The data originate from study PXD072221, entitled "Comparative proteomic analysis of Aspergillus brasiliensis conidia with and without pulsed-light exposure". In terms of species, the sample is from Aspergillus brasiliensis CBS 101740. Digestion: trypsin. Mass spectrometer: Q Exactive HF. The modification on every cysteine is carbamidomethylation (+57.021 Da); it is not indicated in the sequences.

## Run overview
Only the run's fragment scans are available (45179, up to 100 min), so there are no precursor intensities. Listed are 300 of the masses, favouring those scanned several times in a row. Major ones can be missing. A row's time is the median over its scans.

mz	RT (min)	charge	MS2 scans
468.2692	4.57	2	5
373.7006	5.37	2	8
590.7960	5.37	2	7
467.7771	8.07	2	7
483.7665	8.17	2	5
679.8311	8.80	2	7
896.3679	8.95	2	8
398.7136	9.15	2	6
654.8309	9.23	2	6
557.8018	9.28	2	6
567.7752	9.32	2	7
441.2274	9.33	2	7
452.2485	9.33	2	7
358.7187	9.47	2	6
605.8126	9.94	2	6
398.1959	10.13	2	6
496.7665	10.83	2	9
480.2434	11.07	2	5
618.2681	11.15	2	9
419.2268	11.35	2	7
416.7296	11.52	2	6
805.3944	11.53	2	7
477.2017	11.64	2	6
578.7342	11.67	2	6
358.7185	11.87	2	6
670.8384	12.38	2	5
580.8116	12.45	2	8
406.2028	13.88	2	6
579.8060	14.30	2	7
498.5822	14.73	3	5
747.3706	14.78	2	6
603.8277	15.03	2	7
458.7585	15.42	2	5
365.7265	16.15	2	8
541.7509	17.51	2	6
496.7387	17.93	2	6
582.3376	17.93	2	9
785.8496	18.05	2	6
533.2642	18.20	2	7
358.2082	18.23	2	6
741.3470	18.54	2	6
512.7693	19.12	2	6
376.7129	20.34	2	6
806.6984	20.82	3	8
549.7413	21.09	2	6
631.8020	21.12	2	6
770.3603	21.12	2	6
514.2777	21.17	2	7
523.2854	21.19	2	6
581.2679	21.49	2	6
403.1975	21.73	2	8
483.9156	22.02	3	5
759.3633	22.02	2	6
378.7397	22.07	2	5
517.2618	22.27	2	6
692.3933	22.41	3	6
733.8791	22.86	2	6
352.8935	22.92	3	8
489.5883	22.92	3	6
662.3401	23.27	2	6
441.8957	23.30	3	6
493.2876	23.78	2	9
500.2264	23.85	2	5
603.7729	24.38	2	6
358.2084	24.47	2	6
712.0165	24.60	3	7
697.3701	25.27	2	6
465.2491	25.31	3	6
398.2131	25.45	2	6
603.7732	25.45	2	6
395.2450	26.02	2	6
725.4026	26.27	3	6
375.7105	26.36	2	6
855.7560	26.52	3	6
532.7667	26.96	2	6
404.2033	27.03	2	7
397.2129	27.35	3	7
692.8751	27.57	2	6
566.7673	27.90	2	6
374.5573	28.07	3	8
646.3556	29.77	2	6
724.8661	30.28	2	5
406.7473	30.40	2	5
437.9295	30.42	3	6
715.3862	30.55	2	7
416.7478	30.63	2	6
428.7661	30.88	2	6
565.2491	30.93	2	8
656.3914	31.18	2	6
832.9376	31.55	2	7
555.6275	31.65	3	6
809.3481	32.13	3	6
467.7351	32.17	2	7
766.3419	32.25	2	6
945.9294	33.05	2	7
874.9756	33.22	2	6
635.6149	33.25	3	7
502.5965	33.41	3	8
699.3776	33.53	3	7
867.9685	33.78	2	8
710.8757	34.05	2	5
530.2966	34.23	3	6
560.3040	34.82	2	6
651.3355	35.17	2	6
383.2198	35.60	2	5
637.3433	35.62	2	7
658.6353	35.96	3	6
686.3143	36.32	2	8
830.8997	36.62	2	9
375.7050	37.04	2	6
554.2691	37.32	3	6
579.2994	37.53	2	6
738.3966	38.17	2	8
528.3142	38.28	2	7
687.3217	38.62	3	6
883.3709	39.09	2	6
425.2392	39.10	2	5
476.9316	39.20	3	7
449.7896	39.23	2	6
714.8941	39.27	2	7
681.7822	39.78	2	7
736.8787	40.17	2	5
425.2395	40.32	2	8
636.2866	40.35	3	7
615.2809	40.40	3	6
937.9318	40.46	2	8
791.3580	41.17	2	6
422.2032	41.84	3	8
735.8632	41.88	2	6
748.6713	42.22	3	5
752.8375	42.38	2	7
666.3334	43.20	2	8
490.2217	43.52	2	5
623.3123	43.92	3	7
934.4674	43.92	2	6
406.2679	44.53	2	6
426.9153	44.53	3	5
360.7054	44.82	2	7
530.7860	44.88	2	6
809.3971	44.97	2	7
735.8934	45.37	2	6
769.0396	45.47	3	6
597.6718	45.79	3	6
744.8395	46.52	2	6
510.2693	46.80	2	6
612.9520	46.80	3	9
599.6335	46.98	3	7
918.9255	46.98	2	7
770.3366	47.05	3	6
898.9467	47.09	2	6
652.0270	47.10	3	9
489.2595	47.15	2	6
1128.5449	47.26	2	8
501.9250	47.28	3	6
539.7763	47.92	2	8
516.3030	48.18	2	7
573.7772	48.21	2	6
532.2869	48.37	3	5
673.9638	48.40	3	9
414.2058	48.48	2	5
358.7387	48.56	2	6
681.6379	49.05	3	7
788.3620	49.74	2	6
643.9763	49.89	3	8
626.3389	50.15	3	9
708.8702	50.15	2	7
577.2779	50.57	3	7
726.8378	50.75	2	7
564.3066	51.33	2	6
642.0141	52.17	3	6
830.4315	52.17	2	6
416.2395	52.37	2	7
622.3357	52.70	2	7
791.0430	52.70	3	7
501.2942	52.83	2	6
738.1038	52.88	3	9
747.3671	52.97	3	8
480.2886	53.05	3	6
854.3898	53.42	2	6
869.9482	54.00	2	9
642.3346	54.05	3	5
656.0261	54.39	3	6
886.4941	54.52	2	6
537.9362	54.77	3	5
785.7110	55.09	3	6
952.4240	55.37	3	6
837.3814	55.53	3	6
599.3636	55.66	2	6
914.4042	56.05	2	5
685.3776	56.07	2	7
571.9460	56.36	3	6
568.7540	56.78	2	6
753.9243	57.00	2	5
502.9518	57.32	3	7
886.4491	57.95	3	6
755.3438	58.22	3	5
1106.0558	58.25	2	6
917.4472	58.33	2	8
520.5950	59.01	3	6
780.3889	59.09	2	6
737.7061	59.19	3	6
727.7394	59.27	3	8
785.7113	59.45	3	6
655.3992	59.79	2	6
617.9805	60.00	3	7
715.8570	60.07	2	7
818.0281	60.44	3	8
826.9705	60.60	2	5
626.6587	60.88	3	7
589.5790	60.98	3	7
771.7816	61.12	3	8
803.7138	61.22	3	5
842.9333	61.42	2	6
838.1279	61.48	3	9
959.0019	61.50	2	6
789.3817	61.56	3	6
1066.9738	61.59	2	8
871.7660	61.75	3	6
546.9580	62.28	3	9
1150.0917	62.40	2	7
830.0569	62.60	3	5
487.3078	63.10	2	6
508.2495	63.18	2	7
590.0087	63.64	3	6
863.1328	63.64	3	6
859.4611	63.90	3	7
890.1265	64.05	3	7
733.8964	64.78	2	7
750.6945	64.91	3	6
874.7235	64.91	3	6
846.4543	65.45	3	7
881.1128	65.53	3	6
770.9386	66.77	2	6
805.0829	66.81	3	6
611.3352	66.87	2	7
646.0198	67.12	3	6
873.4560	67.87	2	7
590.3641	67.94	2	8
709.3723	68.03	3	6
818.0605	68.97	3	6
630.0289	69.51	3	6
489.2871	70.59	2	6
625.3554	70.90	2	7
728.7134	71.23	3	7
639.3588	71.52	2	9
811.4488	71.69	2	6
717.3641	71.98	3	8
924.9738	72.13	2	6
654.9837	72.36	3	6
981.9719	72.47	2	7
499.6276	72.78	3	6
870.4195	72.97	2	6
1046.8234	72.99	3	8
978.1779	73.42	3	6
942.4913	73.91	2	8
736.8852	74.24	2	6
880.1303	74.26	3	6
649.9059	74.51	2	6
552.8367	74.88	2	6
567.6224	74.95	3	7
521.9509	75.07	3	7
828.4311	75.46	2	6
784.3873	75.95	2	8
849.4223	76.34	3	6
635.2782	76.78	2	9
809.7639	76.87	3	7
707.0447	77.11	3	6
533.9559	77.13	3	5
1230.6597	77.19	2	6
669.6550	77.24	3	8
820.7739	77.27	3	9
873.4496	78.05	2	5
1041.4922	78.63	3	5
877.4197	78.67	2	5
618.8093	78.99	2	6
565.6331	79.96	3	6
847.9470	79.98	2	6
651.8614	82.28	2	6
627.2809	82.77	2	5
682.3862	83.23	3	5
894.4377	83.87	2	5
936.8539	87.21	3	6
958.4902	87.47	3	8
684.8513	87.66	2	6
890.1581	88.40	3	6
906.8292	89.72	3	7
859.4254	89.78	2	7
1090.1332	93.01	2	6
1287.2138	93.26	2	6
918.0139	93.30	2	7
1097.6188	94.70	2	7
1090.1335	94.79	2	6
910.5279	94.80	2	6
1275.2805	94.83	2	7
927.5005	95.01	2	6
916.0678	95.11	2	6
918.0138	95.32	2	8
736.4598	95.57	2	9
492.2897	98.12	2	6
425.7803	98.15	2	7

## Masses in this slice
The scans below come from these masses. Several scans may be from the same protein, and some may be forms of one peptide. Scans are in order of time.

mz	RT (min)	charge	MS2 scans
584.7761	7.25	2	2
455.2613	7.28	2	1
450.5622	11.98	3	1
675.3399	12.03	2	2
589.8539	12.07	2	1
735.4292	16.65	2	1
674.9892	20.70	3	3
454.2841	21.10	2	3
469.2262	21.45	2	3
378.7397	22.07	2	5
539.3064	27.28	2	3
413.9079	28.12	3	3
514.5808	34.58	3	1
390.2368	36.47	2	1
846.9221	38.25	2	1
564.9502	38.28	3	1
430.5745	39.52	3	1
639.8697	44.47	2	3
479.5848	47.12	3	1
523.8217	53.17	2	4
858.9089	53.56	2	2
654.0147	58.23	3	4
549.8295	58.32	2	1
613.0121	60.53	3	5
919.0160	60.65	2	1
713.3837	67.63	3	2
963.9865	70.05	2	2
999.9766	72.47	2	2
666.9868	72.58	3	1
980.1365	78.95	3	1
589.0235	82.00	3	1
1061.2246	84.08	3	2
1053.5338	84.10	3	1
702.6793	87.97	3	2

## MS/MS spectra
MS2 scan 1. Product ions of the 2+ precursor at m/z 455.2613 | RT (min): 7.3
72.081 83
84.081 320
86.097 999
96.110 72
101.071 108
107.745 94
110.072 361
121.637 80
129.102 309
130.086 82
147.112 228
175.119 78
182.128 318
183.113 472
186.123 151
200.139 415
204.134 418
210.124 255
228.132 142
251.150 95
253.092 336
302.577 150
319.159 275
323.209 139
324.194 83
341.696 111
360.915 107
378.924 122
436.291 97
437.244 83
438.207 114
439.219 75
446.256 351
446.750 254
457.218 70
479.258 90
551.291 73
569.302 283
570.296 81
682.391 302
Peaks accounted for: 147.112: y1; 204.134: y2; 319.159: y3; 569.302: y5; 682.391: y6; 341.696: y6++; 228.132: b2; 129.102: y1-H2O; 130.086: y1-NH3; 186.123: y2-H2O; 438.207: y4-H2O; 551.291: y5-H2O; 210.124: b2-H2O; 323.209: b3-H2O; 324.194: b3-NH3; 436.291: b4-H2O; 101.071: a1; 200.139: a2; 446.256: p-H2O++; 446.750: p-NH3++; 251.150: internal-IH; 253.092: internal-HD; 479.258: internal-IIHD; 72.081: immonium V; 84.081: immonium K-NH3; 86.097: immonium L/I; 110.072: immonium H
Peptide call: QVIIHDGK (confident, 99%)

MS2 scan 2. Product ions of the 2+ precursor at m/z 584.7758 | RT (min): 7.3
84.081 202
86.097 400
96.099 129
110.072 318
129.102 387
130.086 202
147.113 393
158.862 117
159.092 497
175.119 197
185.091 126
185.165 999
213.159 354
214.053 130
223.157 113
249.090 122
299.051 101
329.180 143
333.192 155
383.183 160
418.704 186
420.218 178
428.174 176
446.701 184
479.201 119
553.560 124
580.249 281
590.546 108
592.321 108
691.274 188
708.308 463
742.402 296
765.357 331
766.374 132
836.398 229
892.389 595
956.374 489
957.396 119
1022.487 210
Peaks accounted for: 175.119: y1; 420.218: y4; 580.249: y5; 708.308: y6; 428.174: y7++; 213.159: b2; 892.389: y8-CH4SO; 185.165: a2; 86.097: immonium L/I
Peptide call: LVTM[Oxidation]QCSGTR (confident, 99%)

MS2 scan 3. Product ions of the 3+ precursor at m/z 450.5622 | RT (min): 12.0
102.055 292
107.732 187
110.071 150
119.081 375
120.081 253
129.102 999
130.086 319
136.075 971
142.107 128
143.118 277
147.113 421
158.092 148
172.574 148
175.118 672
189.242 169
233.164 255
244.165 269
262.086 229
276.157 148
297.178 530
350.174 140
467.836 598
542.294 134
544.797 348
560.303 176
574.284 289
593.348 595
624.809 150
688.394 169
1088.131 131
Peaks accounted for: 147.113: y1; 276.157: y2; 560.303: y5; 688.394: y6; 544.797: y10++; 624.809: y11++; 262.086: b2; 129.102: y1-H2O; 130.086: y1-NH3; 542.294: y5-H2O; 102.055: immonium E
Peptide call: TCTEGLKGNIEK (confident, 99%)

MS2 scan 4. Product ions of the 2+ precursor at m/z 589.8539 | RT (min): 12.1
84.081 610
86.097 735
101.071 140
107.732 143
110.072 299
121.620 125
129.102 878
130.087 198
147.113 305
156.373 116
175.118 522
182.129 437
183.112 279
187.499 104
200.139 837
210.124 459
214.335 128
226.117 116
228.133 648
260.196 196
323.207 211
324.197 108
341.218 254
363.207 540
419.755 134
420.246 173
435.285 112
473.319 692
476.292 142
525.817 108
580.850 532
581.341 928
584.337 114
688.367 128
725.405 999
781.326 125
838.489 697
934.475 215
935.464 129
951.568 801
Compared with scan 1, this peptide measures about 269.19 Da heavier. The peaks in common include that scan's b2. Shifted by that mass, divided by the ion's charge: scan 1's y2 to 473.319 (y4 here), y5 to 838.489 (y7 here), y6 to 951.568 (y8 here), y6++ to 476.292 (y8++ here).
Peaks accounted for: 175.118: y1; 473.319: y4; 725.405: y6; 363.207: y6++; 838.489: y7; 419.755: y7++; 951.568: y8; 476.292: y8++; 525.817: y9++; 228.133: b2; 341.218: b3; 210.124: b2-H2O; 323.207: b3-H2O; 324.197: b3-NH3; 688.367: b6-H2O; 101.071: a1; 200.139: a2; 580.850: p-H2O++; 581.341: p-NH3++; 84.081: immonium K-NH3; 86.097: immonium L/I; 110.072: immonium H
Peptide call: QVIIHDGKIR (confident, 99%)

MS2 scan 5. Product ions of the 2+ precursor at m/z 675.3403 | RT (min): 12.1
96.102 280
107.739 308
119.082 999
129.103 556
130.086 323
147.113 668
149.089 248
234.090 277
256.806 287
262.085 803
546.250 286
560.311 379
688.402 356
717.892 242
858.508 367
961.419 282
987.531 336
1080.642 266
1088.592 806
Same neutral mass as scan 3, in a different charge state and at about the same time. Shared peaks include scan 3's b2, y1, y5 and y6.
Peaks accounted for: 147.113: y1; 560.311: y5; 688.402: y6; 858.508: y8; 987.531: y9; 1088.592: y10; 262.085: b2; 129.103: y1-H2O; 130.086: y1-NH3; 234.090: a2
Peptide call: TCTEGLKGNIEK (confident, 99%)

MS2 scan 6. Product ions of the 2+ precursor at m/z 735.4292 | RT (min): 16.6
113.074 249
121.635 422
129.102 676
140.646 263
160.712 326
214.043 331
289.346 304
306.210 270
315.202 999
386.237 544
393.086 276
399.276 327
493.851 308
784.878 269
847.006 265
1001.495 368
Peaks accounted for: 315.202: y3; 386.237: y4; 1001.495: y10; 129.102: y1-H2O
Peptide call: KVIKDCGGLIAPAK (possible, 60%)

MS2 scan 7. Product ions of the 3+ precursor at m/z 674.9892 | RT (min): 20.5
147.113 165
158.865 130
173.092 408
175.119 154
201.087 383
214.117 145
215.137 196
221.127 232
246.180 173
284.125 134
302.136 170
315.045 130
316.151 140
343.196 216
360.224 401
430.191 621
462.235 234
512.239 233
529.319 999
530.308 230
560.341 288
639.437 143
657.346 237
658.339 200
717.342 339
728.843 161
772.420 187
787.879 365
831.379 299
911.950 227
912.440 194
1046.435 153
Peaks accounted for: 175.119: y1; 529.319: y5; 772.420: y7; 787.879: y14++; 911.950: y16++; 201.087: b2; 302.136: b3; 728.843: y13-NH3++; 284.125: b3-H2O; 173.092: a2
Peptide call: AETFTQEYSGHKDPSAVR (probable, 90%)

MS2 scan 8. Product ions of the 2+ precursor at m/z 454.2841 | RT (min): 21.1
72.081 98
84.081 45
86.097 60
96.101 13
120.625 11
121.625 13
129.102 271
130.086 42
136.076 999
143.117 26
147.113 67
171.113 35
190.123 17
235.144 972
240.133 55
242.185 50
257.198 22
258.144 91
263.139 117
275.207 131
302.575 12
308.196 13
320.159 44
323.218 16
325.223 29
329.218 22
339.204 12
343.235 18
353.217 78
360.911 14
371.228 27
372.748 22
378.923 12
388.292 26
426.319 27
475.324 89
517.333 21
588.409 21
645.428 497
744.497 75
Peaks accounted for: 147.113: y1; 275.207: y2; 388.292: y3; 475.324: y4; 588.409: y5; 645.428: y6; 323.218: y6++; 744.497: y7; 372.748: y7++; 263.139: b2; 320.159: b3; 129.102: y1-H2O; 130.086: y1-NH3; 257.198: y2-H2O; 235.144: a2; 143.117: internal-GI-CO; 171.113: internal-GI; 240.133: internal-GIS-H2O; 242.185: internal-LK; 258.144: internal-GIS; 329.218: internal-SLK; 371.228: internal-GISL; 72.081: immonium V; 84.081: immonium K-NH3; 86.097: immonium L/I; 136.076: immonium Y
Peptide call: YVGISLKK (confident, 99%)

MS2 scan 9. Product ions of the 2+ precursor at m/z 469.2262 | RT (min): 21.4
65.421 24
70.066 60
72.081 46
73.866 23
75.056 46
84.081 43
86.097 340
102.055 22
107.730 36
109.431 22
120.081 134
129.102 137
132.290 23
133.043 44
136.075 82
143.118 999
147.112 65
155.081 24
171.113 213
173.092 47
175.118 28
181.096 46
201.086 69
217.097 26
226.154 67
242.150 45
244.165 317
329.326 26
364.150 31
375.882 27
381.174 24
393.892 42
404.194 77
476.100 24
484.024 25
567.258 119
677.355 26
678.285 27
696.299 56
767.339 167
Peaks accounted for: 147.112: y1; 244.165: y2; 404.194: y3; 567.258: y4; 696.299: y5; 767.339: y6; 171.113: b2; 242.150: b3; 129.102: y1-H2O; 226.154: y2-H2O; 678.285: y5-H2O; 143.118: a2; 173.092: internal-AE-CO; 201.086: internal-AE; 364.150: internal-AEY; 70.066: immonium P; 84.081: immonium K-NH3; 86.097: immonium L/I; 102.055: immonium E; 133.043: immonium C(cam); 136.075: immonium Y
Peptide call: GIAEYCPK (confident, 99%)

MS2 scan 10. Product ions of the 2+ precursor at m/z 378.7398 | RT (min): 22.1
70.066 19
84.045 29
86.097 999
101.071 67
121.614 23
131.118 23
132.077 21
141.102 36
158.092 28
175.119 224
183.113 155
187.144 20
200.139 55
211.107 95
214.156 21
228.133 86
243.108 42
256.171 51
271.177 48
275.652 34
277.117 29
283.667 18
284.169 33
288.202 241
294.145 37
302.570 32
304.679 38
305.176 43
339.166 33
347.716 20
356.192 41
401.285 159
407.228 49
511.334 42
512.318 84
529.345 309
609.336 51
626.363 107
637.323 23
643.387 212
Peaks accounted for: no ion series assigned
Peptide call: no peptide assigned

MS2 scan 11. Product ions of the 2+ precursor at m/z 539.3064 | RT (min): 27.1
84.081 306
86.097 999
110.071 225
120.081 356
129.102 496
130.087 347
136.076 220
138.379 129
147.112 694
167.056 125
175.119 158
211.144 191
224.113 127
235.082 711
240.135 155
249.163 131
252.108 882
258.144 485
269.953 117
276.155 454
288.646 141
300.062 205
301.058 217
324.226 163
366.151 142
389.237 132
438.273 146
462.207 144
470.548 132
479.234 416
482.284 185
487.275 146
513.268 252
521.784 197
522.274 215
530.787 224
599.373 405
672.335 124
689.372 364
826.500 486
Peaks accounted for: 147.112: y1; 276.155: y2; 389.237: y3; 599.373: y5; 826.500: y8; 482.284: y9++; 252.108: b2; 366.151: b4; 479.234: b5; 288.646: b6++; 689.372: b7; 129.102: y1-H2O; 130.087: y1-NH3; 258.144: y2-H2O; 235.082: b2-NH3; 462.207: b5-NH3; 224.113: a2; 530.787: p-NH3++; 211.144: internal-IP; 324.226: internal-IPL; 84.081: immonium K-NH3; 86.097: immonium L/I; 110.071: immonium H
Peptide call: NHGGIPLIEK (confident, 99%)

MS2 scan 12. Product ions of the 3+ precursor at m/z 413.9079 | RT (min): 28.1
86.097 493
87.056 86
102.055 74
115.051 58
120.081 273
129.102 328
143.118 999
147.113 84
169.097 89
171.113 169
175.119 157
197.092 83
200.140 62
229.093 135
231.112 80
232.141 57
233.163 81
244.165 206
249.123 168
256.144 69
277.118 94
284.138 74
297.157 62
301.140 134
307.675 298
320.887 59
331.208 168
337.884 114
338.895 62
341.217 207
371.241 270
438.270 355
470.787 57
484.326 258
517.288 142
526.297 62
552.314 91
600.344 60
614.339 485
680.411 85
Peaks accounted for: 147.113: y1; 244.165: y2; 341.217: y3; 438.270: y4; 552.314: y5; 680.411: y6; 470.787: y8++; 171.113: b2; 129.102: y1-H2O; 526.297: y9-H2O++; 143.118: a2; 249.123: internal-EF-CO; 277.118: internal-EF; 86.097: immonium L/I; 87.056: immonium N; 102.055: immonium E; 120.081: immonium F
Peptide call: GIEFIKNPPPK (confident, 99%)

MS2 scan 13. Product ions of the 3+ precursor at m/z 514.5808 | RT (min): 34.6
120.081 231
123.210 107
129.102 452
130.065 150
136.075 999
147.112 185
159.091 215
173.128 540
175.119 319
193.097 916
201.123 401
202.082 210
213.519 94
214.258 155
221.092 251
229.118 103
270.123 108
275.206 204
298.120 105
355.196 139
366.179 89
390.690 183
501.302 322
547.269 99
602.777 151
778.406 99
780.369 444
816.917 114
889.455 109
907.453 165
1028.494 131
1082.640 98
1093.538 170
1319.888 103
Peaks accounted for: 147.112: y1; 275.206: y2; 501.302: y4; 778.406: y6; 907.453: y7; 1093.538: y8; 547.269: y8++; 221.092: b2; 129.102: y1-H2O; 889.455: y7-H2O; 602.777: y9-H2O++; 193.097: a2; 201.123: internal-VE-CO; 229.118: internal-VE; 355.196: internal-PEK; 136.075: immonium Y; 159.091: immonium W
Peptide call: GYVEWENYPEKK (confident, 99%)

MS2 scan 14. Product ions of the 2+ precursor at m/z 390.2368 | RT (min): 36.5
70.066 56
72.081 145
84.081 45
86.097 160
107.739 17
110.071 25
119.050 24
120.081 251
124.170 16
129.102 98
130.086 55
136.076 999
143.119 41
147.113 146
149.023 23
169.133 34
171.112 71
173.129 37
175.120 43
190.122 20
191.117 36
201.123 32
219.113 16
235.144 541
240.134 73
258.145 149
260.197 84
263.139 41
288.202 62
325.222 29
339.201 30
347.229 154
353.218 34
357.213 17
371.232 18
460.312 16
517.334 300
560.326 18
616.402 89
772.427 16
Against scan 8, the neutral mass is about 128.09 Da lighter. Recurring here: that scan's b2 and y1. Shifted by that mass: that scan's y3 to 260.197 (y2 here), y4 to 347.229 (y3 here), y5 to 460.312 (y4 here), y6 to 517.334 (y5 here), y7 to 616.402 (y6 here).
Peaks accounted for: 147.113: y1; 260.197: y2; 347.229: y3; 460.312: y4; 517.334: y5; 616.402: y6; 263.139: b2; 129.102: y1-H2O; 130.086: y1-NH3; 235.144: a2; 143.119: internal-GI-CO; 171.112: internal-GI; 173.129: internal-IS-CO; 201.123: internal-IS; 240.134: internal-GIS-H2O; 258.145: internal-GIS; 357.213: internal-VGIS; 371.232: internal-GISL; 72.081: immonium V; 84.081: immonium K-NH3; 86.097: immonium L/I; 136.076: immonium Y
Peptide call: YVGISLK (confident, 99%)

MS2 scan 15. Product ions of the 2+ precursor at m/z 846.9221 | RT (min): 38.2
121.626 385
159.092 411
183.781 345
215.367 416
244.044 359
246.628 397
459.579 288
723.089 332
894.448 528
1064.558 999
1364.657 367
Peaks accounted for: 894.448: y8; 1064.558: y10; 1364.657: y12; 159.092: immonium W
Peptide call: AAWNWGLHVTSSAHR (possible, 60%)

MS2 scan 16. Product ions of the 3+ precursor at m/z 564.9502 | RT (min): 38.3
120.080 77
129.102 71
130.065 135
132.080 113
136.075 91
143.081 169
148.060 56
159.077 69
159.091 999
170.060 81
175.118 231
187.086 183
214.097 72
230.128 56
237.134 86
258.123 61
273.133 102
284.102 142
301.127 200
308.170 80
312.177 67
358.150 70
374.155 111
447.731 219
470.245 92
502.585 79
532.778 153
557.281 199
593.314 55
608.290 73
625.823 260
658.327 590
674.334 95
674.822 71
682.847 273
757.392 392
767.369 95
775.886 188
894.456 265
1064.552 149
Peaks accounted for: 175.118: y1; 312.177: y2; 470.245: y4; 557.281: y5; 658.327: y6; 757.392: y7; 894.456: y8; 447.731: y8++; 1064.552: y10; 532.778: y10++; 625.823: y11++; 682.847: y12++; 775.886: y13++; 143.081: b2; 674.334: y12-NH3++; 767.369: y13-NH3++; 159.077: internal-SA; 230.128: internal-AW-CO; 237.134: internal-HV; 258.123: internal-AW; 273.133: internal-WN-CO; 301.127: internal-WN; 308.170: internal-GLH; 358.150: internal-NWG; 159.091: immonium W
Peptide call: AAWNWGLHVTSSAHR (confident, 99%)

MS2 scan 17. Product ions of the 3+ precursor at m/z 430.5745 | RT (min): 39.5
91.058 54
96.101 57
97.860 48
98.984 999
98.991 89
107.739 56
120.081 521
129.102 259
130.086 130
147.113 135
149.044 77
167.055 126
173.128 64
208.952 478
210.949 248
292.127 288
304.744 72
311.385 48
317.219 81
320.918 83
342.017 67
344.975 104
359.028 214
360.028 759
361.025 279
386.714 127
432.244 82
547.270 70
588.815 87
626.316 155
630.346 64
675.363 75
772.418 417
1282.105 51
Peaks accounted for: 147.113: y1; 317.219: y3; 432.244: y4; 547.270: y5; 675.363: y6; 772.418: y7; 386.714: y7++; 588.815: y11++; 129.102: y1-H2O; 130.086: y1-NH3; 173.128: a2; 292.127: internal-SGF; 626.316: internal-PKDDGL; 120.081: immonium F
Peptide call: ISGFLPKDDGLK (confident, 99%)

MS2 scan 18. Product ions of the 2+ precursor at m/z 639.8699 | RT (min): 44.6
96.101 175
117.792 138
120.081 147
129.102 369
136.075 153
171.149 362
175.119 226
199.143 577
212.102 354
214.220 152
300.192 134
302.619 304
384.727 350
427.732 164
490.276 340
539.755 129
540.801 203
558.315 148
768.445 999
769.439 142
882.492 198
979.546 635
Peaks accounted for: 175.119: y1; 558.315: y4; 768.445: y6; 384.727: y6++; 882.492: y7; 979.546: y8; 490.276: y8++; 540.801: y9++; 199.143: b2; 300.192: b3; 171.149: a2; 212.102: internal-PN; 120.081: immonium F
Peptide call: VVTPNPLHFVR (confident, 99%)

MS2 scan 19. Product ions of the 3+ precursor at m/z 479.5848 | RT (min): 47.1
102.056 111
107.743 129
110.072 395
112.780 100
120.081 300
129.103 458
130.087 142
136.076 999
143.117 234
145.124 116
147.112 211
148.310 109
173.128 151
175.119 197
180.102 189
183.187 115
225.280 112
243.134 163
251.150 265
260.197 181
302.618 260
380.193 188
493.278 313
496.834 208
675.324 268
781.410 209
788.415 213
Peaks accounted for: 147.112: y1; 260.197: y2; 781.410: y7; 251.150: b2; 380.193: b3; 493.278: b4; 129.103: y1-H2O; 130.087: y1-NH3; 243.134: internal-LE; 102.056: immonium E; 110.072: immonium H; 136.076: immonium Y
Peptide call: HLELYGAETYIK (confident, 99%)

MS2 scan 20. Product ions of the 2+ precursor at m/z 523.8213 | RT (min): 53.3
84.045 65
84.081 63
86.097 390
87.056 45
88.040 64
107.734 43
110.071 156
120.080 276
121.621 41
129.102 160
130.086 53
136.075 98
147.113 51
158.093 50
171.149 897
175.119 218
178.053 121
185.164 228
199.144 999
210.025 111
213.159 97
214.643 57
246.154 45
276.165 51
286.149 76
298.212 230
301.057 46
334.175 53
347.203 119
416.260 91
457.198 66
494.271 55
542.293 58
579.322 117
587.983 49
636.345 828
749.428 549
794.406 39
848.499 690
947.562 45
Peaks accounted for: 175.119: y1; 246.154: y2; 416.260: y4; 579.322: y5; 636.345: y6; 749.428: y7; 848.499: y8; 947.562: y9; 199.144: b2; 298.212: b3; 158.093: y1-NH3; 286.149: y3-NH3; 171.149: a2; 185.164: internal-VL-CO; 213.159: internal-VL; 334.175: internal-LGY; 86.097: immonium L/I; 136.075: immonium Y
Peptide call: VVVLGYIGAR (confident, 99%)

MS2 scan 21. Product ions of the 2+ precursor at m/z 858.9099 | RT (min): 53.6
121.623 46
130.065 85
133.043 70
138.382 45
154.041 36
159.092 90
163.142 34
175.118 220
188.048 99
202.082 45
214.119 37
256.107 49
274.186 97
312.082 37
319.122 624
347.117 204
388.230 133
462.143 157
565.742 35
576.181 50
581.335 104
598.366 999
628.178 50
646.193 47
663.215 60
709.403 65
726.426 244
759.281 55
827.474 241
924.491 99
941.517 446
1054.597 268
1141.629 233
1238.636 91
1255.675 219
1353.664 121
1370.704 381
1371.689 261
Peaks accounted for: 175.118: y1; 274.186: y2; 388.230: y3; 598.366: y5; 726.426: y6; 827.474: y7; 941.517: y8; 1054.597: y9; 1141.629: y10; 1255.675: y11; 1370.704: y12; 347.117: b2; 462.143: b3; 576.181: b4; 663.215: b5; 581.335: y5-NH3; 709.403: y6-NH3; 924.491: y8-NH3; 1238.636: y11-NH3; 1353.664: y12-NH3; 646.193: b5-NH3; 759.281: b6-NH3; 133.043: a1; 319.122: a2; 202.082: internal-NS; 214.119: internal-NV; 159.092: immonium W
Peptide call: CWDNSLNTQPLNVR (confident, 99%)

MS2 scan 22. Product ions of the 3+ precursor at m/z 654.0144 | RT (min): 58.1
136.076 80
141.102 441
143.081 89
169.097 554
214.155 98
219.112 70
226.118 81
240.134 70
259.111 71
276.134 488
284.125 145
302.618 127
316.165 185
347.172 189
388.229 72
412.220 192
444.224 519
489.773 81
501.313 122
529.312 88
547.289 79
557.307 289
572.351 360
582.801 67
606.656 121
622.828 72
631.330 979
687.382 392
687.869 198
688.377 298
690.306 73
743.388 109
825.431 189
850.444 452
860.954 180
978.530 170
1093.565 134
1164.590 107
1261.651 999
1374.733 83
Peaks accounted for: 388.229: y3; 501.313: y4; 572.351: y5; 687.382: y6; 850.444: y7; 978.530: y8; 489.773: y8++; 1093.565: y9; 547.289: y9++; 1164.590: y10; 582.801: y10++; 1261.651: y11; 631.330: y11++; 1374.733: y12; 687.869: y12++; 825.431: y14++; 860.954: y15++; 606.656: y16+++; 143.081: b2; 240.134: b3; 743.388: y13-NH3++; 141.102: internal-AP-CO; 169.097: internal-AP; 219.112: internal-AF; 276.134: internal-FQ; 284.125: internal-PAD; 316.165: internal-PAF; 347.172: internal-AFQ; 412.220: internal-PADK; 444.224: internal-PAFQ; 557.307: internal-PAFQI; 690.306: internal-PADKYD; 136.076: immonium Y; 688.377: y12++ iso1
Peptide call: AAPAFQIPADKYDALVNR (confident, 99%)

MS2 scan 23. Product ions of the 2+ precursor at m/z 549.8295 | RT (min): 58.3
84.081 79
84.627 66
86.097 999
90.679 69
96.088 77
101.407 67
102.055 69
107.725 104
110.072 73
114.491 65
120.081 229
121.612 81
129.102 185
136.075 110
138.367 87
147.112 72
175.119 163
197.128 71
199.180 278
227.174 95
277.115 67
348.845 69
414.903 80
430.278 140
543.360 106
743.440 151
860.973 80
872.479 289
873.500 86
Peaks accounted for: 175.119: y1; 430.278: y4; 543.360: y5; 743.440: y7; 872.479: y8; 227.174: b2; 199.180: a2; 86.097: immonium L/I; 102.055: immonium E
Peptide call: LLEEALGVVR (confident, 99%)

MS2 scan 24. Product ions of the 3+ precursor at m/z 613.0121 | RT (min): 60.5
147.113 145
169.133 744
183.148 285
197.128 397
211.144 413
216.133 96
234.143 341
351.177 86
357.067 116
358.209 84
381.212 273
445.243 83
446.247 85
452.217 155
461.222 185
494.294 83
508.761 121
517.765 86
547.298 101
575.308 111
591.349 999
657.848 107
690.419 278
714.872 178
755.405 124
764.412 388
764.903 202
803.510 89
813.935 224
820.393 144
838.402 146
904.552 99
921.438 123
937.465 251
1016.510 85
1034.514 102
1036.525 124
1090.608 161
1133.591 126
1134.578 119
Peaks accounted for: 147.113: y1; 234.143: y2; 381.212: y3; 494.294: y4; 591.349: y5; 690.419: y6; 803.510: y7; 904.552: y8; 1090.608: y10; 657.848: y12++; 714.872: y14++; 764.412: y15++; 813.935: y16++; 211.144: b2; 1034.514: b11; 517.765: b11++; 216.133: y2-H2O; 755.405: y15-H2O++; 1016.510: b11-H2O; 508.761: b11-H2O++; 183.148: a2; 169.133: internal-PV-CO; 197.128: internal-PV; 351.177: internal-VGGH; 358.209: internal-PLF; 445.243: internal-PLFS; 547.298: internal-PVVGGH
Peptide call: IPVVGGHSGETIVPLFSK (confident, 99%)

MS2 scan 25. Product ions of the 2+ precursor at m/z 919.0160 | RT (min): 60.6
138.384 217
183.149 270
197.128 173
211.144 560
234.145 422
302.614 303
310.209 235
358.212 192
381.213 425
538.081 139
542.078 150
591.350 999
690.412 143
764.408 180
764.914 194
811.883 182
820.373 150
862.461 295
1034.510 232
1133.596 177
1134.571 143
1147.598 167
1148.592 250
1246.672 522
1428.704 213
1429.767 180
Same neutral mass as scan 24, at another charge and at about the same time. Recurring here: scan 24's b2, b11, y2, y3, y5, y6 and y15++.
Peaks accounted for: 234.145: y2; 381.213: y3; 591.350: y5; 690.412: y6; 764.408: y15++; 862.461: y17++; 211.144: b2; 310.209: b3; 1034.510: b11; 1147.598: b12; 1246.672: b13; 183.149: a2; 197.128: internal-PV; 358.212: internal-PLF; 764.914: y15++ iso1
Peptide call: IPVVGGHSGETIVPLFSK (probable, 90%)

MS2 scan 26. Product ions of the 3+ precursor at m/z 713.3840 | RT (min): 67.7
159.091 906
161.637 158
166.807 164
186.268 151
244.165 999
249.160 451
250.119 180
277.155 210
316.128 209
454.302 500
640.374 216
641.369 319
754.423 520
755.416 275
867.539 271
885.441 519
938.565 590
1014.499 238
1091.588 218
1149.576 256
Peaks accounted for: 244.165: y2; 454.302: y4; 640.374: y6; 754.423: y7; 885.441: y8; 1014.499: y9; 641.369: b6; 867.539: b8; 938.565: b9; 159.091: immonium W
Peptide call: VKANEVILAWEMNGEPLPK (confident, 99%)

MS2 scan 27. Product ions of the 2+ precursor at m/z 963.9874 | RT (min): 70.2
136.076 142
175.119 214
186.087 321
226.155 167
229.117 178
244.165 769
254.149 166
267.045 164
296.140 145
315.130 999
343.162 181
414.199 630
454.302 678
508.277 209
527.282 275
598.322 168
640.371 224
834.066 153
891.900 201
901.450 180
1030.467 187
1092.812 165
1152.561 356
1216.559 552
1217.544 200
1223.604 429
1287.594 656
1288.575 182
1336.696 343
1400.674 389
Peaks accounted for: 244.165: y2; 454.302: y4; 901.450: y8; 1030.467: y9; 1216.559: y10; 1400.674: y12; 186.087: b2; 315.130: b3; 414.199: b4; 527.282: b5; 640.371: b6; 1287.594: b11; 226.155: y2-H2O; 1152.561: y10-CH4SO; 1223.604: y11-CH4SO; 1336.696: y12-CH4SO; 229.117: internal-EV; 343.162: internal-NEV
Peptide call: ANEVILAWEM[Oxidation]NGEPLPK (confident, 99%)

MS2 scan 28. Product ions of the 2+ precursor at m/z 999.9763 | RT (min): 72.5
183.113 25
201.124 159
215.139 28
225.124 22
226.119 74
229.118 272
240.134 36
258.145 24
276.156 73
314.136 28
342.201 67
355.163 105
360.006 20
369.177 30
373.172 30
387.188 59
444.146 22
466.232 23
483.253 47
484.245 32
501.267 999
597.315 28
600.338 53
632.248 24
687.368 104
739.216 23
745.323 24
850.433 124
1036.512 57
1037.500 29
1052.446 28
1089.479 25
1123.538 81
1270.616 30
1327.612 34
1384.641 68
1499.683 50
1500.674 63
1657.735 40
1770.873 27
Peaks accounted for: 276.156: y2; 501.267: y4; 600.338: y5; 687.368: y6; 850.433: y7; 1036.512: y8; 1123.538: y9; 1270.616: y10; 1327.612: y11; 1384.641: y12; 1499.683: y13; 1657.735: y15; 229.118: b2; 342.201: b3; 258.145: y2-H2O; 387.188: y3-NH3; 483.253: y4-H2O; 484.245: y4-NH3; 201.124: a2; 226.119: internal-PQ; 355.163: internal-PQE; 1500.674: y13 iso1
Peptide call: VELSADGGFSWYSVPQEK (confident, 99%)

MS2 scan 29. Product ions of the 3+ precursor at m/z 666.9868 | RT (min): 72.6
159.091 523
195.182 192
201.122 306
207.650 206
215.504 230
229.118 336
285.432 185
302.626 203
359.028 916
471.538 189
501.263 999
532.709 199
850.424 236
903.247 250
The same neutral mass as scan 28, at another charge and at about the same time. Shared peaks include that scan's b2, y4 and y7.
Peaks accounted for: 501.263: y4; 850.424: y7; 229.118: b2; 201.122: a2; 159.091: immonium W
Peptide call: VELSADGGFSWYSVPQEK (possible, 60%)

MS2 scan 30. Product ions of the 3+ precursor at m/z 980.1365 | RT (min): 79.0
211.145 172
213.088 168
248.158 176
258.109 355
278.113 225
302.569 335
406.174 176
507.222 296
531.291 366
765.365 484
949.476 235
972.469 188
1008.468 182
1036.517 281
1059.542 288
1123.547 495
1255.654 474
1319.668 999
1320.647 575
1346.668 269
Peaks accounted for: 248.158: y2; 531.291: y4; 765.365: y6; 949.476: y8; 1036.517: y9; 1123.547: y10; 1319.668: y12; 278.113: b2; 406.174: b3; 507.222: b4; 1059.542: y10-CH4SO; 258.109: internal-QE
Peptide call: YNQTPTDGIQIQEMPVSSAIM[Oxidation]SPWTK (probable, 90%)

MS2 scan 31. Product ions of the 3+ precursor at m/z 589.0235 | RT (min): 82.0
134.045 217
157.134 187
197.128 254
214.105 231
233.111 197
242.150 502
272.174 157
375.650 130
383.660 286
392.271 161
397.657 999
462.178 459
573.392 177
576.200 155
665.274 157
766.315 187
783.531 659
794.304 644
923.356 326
Peaks accounted for: 573.392: y5; 783.531: y7; 392.271: y7++; 242.150: b3
Peptide call: AAVLGASGGIGQPLSLLLK (possible, 60%)

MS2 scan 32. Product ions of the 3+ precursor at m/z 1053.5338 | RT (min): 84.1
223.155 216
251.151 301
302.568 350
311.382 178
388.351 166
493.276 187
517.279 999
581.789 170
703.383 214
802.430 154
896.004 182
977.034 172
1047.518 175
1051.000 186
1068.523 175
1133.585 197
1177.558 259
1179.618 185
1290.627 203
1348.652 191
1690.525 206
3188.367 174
Peaks accounted for: 517.279: y4; 703.383: y6; 802.430: y7; 251.151: b2; 493.276: b4; 1177.558: b10; 1290.627: b11; 223.155: a2
Peptide call: HLELYGAETYIKDLEAMNYVVSVPWSK via the M+3 peak (likely, 80%); else HLELYGAETYIKDLEAMN[Deamidated]YVVSVPWSK via the M+2 peak (unlikely, 5%)
Either deamidation, or the instrument picked a heavier isotope.

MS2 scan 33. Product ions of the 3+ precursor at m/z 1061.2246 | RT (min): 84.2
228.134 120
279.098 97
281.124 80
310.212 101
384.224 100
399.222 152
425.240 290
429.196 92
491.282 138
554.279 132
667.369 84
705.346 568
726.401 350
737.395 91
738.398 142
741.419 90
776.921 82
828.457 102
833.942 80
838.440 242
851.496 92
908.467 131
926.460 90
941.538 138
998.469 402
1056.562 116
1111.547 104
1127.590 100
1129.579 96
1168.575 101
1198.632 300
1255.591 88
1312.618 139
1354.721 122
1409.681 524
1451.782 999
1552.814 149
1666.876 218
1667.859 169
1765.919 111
Peaks accounted for: 491.282: y5; 741.419: y7; 828.457: y8; 941.538: y9; 1056.562: y10; 1127.590: y11; 1198.632: y12; 1354.721: y14; 1451.782: y15; 726.401: y15++; 1552.814: y16; 776.921: y16++; 1666.876: y17; 833.942: y17++; 1765.919: y18; 399.222: b4; 908.467: b9-H2O; 228.134: internal-GVA; 279.098: internal-YD; 310.212: internal-PLV; 425.240: internal-PLVD; 429.196: internal-DELA; 554.279: internal-PLVDE
Peptide call: TSPLVDELALYDVVNTPGVAADLSHISSVAK (probable, 90%)

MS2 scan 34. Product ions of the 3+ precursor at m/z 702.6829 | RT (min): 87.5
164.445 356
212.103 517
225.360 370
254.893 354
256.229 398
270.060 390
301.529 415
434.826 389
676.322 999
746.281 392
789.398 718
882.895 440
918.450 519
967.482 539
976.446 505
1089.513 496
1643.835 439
Peaks accounted for: 676.322: y7; 789.398: y8; 918.450: y9; 967.482: y18++; 976.446: b9; 1089.513: b10; 212.103: b3-H2O
Peptide call: ATGLEFFSTLVELGTNGAEK and a sodium ion in place of a proton (+21.982 Da), position not fixed by the fragments (possible, 40%)

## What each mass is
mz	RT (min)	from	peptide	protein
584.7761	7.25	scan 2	LVTM[Oxidation]QCSGTR	Oxidoreductase molybdopterin-binding domain-containing protein (A0A1L9UNY7)
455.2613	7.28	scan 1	QVIIHDGK	Oxidoreductase molybdopterin-binding domain-containing protein (A0A1L9UNY7)
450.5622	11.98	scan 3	TCTEGLKGNIEK	malate dehydrogenase (A0A1L9UC22)
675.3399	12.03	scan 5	TCTEGLKGNIEK	malate dehydrogenase (A0A1L9UC22)
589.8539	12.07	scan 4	QVIIHDGKIR	Oxidoreductase molybdopterin-binding domain-containing protein (A0A1L9UNY7)
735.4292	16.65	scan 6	KVIKDCGGLIAPAK (uncertain)	Oxidoreductase molybdopterin-binding domain-containing protein (A0A1L9UNY7), if the peptide is right
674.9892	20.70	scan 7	AETFTQEYSGHKDPSAVR	malate dehydrogenase (A0A1L9UC22)
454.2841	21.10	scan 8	YVGISLKK	Oxidoreductase molybdopterin-binding domain-containing protein (A0A1L9UNY7)
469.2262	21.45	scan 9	GIAEYCPK	malate dehydrogenase (A0A1L9UC22)
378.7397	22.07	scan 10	unknown	-
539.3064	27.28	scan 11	NHGGIPLIEK	Oxidoreductase molybdopterin-binding domain-containing protein (A0A1L9UNY7)
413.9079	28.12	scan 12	GIEFIKNPPPK	malate dehydrogenase (A0A1L9UC22)
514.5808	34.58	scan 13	GYVEWENYPEKK	Oxidoreductase molybdopterin-binding domain-containing protein (A0A1L9UNY7)
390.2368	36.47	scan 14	YVGISLK	Oxidoreductase molybdopterin-binding domain-containing protein (A0A1L9UNY7)
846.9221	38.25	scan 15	AAWNWGLHVTSSAHR (uncertain)	Oxidoreductase molybdopterin-binding domain-containing protein (A0A1L9UNY7), if the peptide is right
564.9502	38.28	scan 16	AAWNWGLHVTSSAHR	Oxidoreductase molybdopterin-binding domain-containing protein (A0A1L9UNY7)
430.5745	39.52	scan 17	ISGFLPKDDGLK	malate dehydrogenase (A0A1L9UC22)
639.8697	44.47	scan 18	VVTPNPLHFVR	Oxidoreductase molybdopterin-binding domain-containing protein (A0A1L9UNY7)
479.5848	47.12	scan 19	HLELYGAETYIK	Oxidoreductase molybdopterin-binding domain-containing protein (A0A1L9UNY7)
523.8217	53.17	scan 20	VVVLGYIGAR	Oxidoreductase molybdopterin-binding domain-containing protein (A0A1L9UNY7)
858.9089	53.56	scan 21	CWDNSLNTQPLNVR	Oxidoreductase molybdopterin-binding domain-containing protein (A0A1L9UNY7)
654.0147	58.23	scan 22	AAPAFQIPADKYDALVNR	malate dehydrogenase (A0A1L9UC22)
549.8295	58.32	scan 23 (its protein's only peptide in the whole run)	LLEEALGVVR	Vacuolar protein sorting-associated protein 35 (A0A1L9UJU0) (rests on one peptide)
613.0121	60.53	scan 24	IPVVGGHSGETIVPLFSK	malate dehydrogenase (A0A1L9UC22)
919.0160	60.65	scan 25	IPVVGGHSGETIVPLFSK	malate dehydrogenase (A0A1L9UC22)
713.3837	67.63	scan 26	VKANEVILAWEMNGEPLPK	Oxidoreductase molybdopterin-binding domain-containing protein (A0A1L9UNY7)
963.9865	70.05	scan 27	ANEVILAWEM[Oxidation]NGEPLPK	Oxidoreductase molybdopterin-binding domain-containing protein (A0A1L9UNY7)
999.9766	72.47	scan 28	VELSADGGFSWYSVPQEK	Oxidoreductase molybdopterin-binding domain-containing protein (A0A1L9UNY7)
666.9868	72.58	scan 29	VELSADGGFSWYSVPQEK (uncertain)	Oxidoreductase molybdopterin-binding domain-containing protein (A0A1L9UNY7), if the peptide is right
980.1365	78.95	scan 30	YNQTPTDGIQIQEMPVSSAIM[Oxidation]SPWTK	Oxidoreductase molybdopterin-binding domain-containing protein (A0A1L9UNY7)
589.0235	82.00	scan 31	AAVLGASGGIGQPLSLLLK (uncertain)	malate dehydrogenase (A0A1L9UC22), if the peptide is right
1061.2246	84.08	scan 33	TSPLVDELALYDVVNTPGVAADLSHISSVAK	malate dehydrogenase (A0A1L9UC22)
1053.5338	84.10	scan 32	HLELYGAETYIKDLEAMNYVVSVPWSK via the M+3 peak (uncertain)	Oxidoreductase molybdopterin-binding domain-containing protein (A0A1L9UNY7)
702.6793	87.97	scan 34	ATGLEFFSTLVELGTNGAEK and a sodium ion in place of a proton (+21.982 Da), position not fixed by the fragments (only a guess)	malate dehydrogenase (A0A1L9UC22), if the peptide is right

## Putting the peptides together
- Scans 1, 2, 4, 8, 11, 13, 14, 16, 18, 19, 20, 21, 26, 27, 28, 30 and 32: 17 peptides of Oxidoreductase molybdopterin-binding domain-containing protein (ASPBRDRAFT_173972, A0A1L9UNY7). These scans cover residues 82-93, 179-199, 233-242, 272-279, 293-338, 346-355, 389-424, 440-457 and 487-515 of its 573 residues. Scans 6, 15 and 29 may belong here too.
- Scans 3, 5, 7, 9, 12, 17, 22, 24, 25 and 33: 8 peptides of malate dehydrogenase (ASPBRDRAFT_67945, A0A1L9UC22). These scans cover residues 23-65, 105-112, 155-208 and 308-330 of its 330 residues. Scans 31 and 34 may belong here too.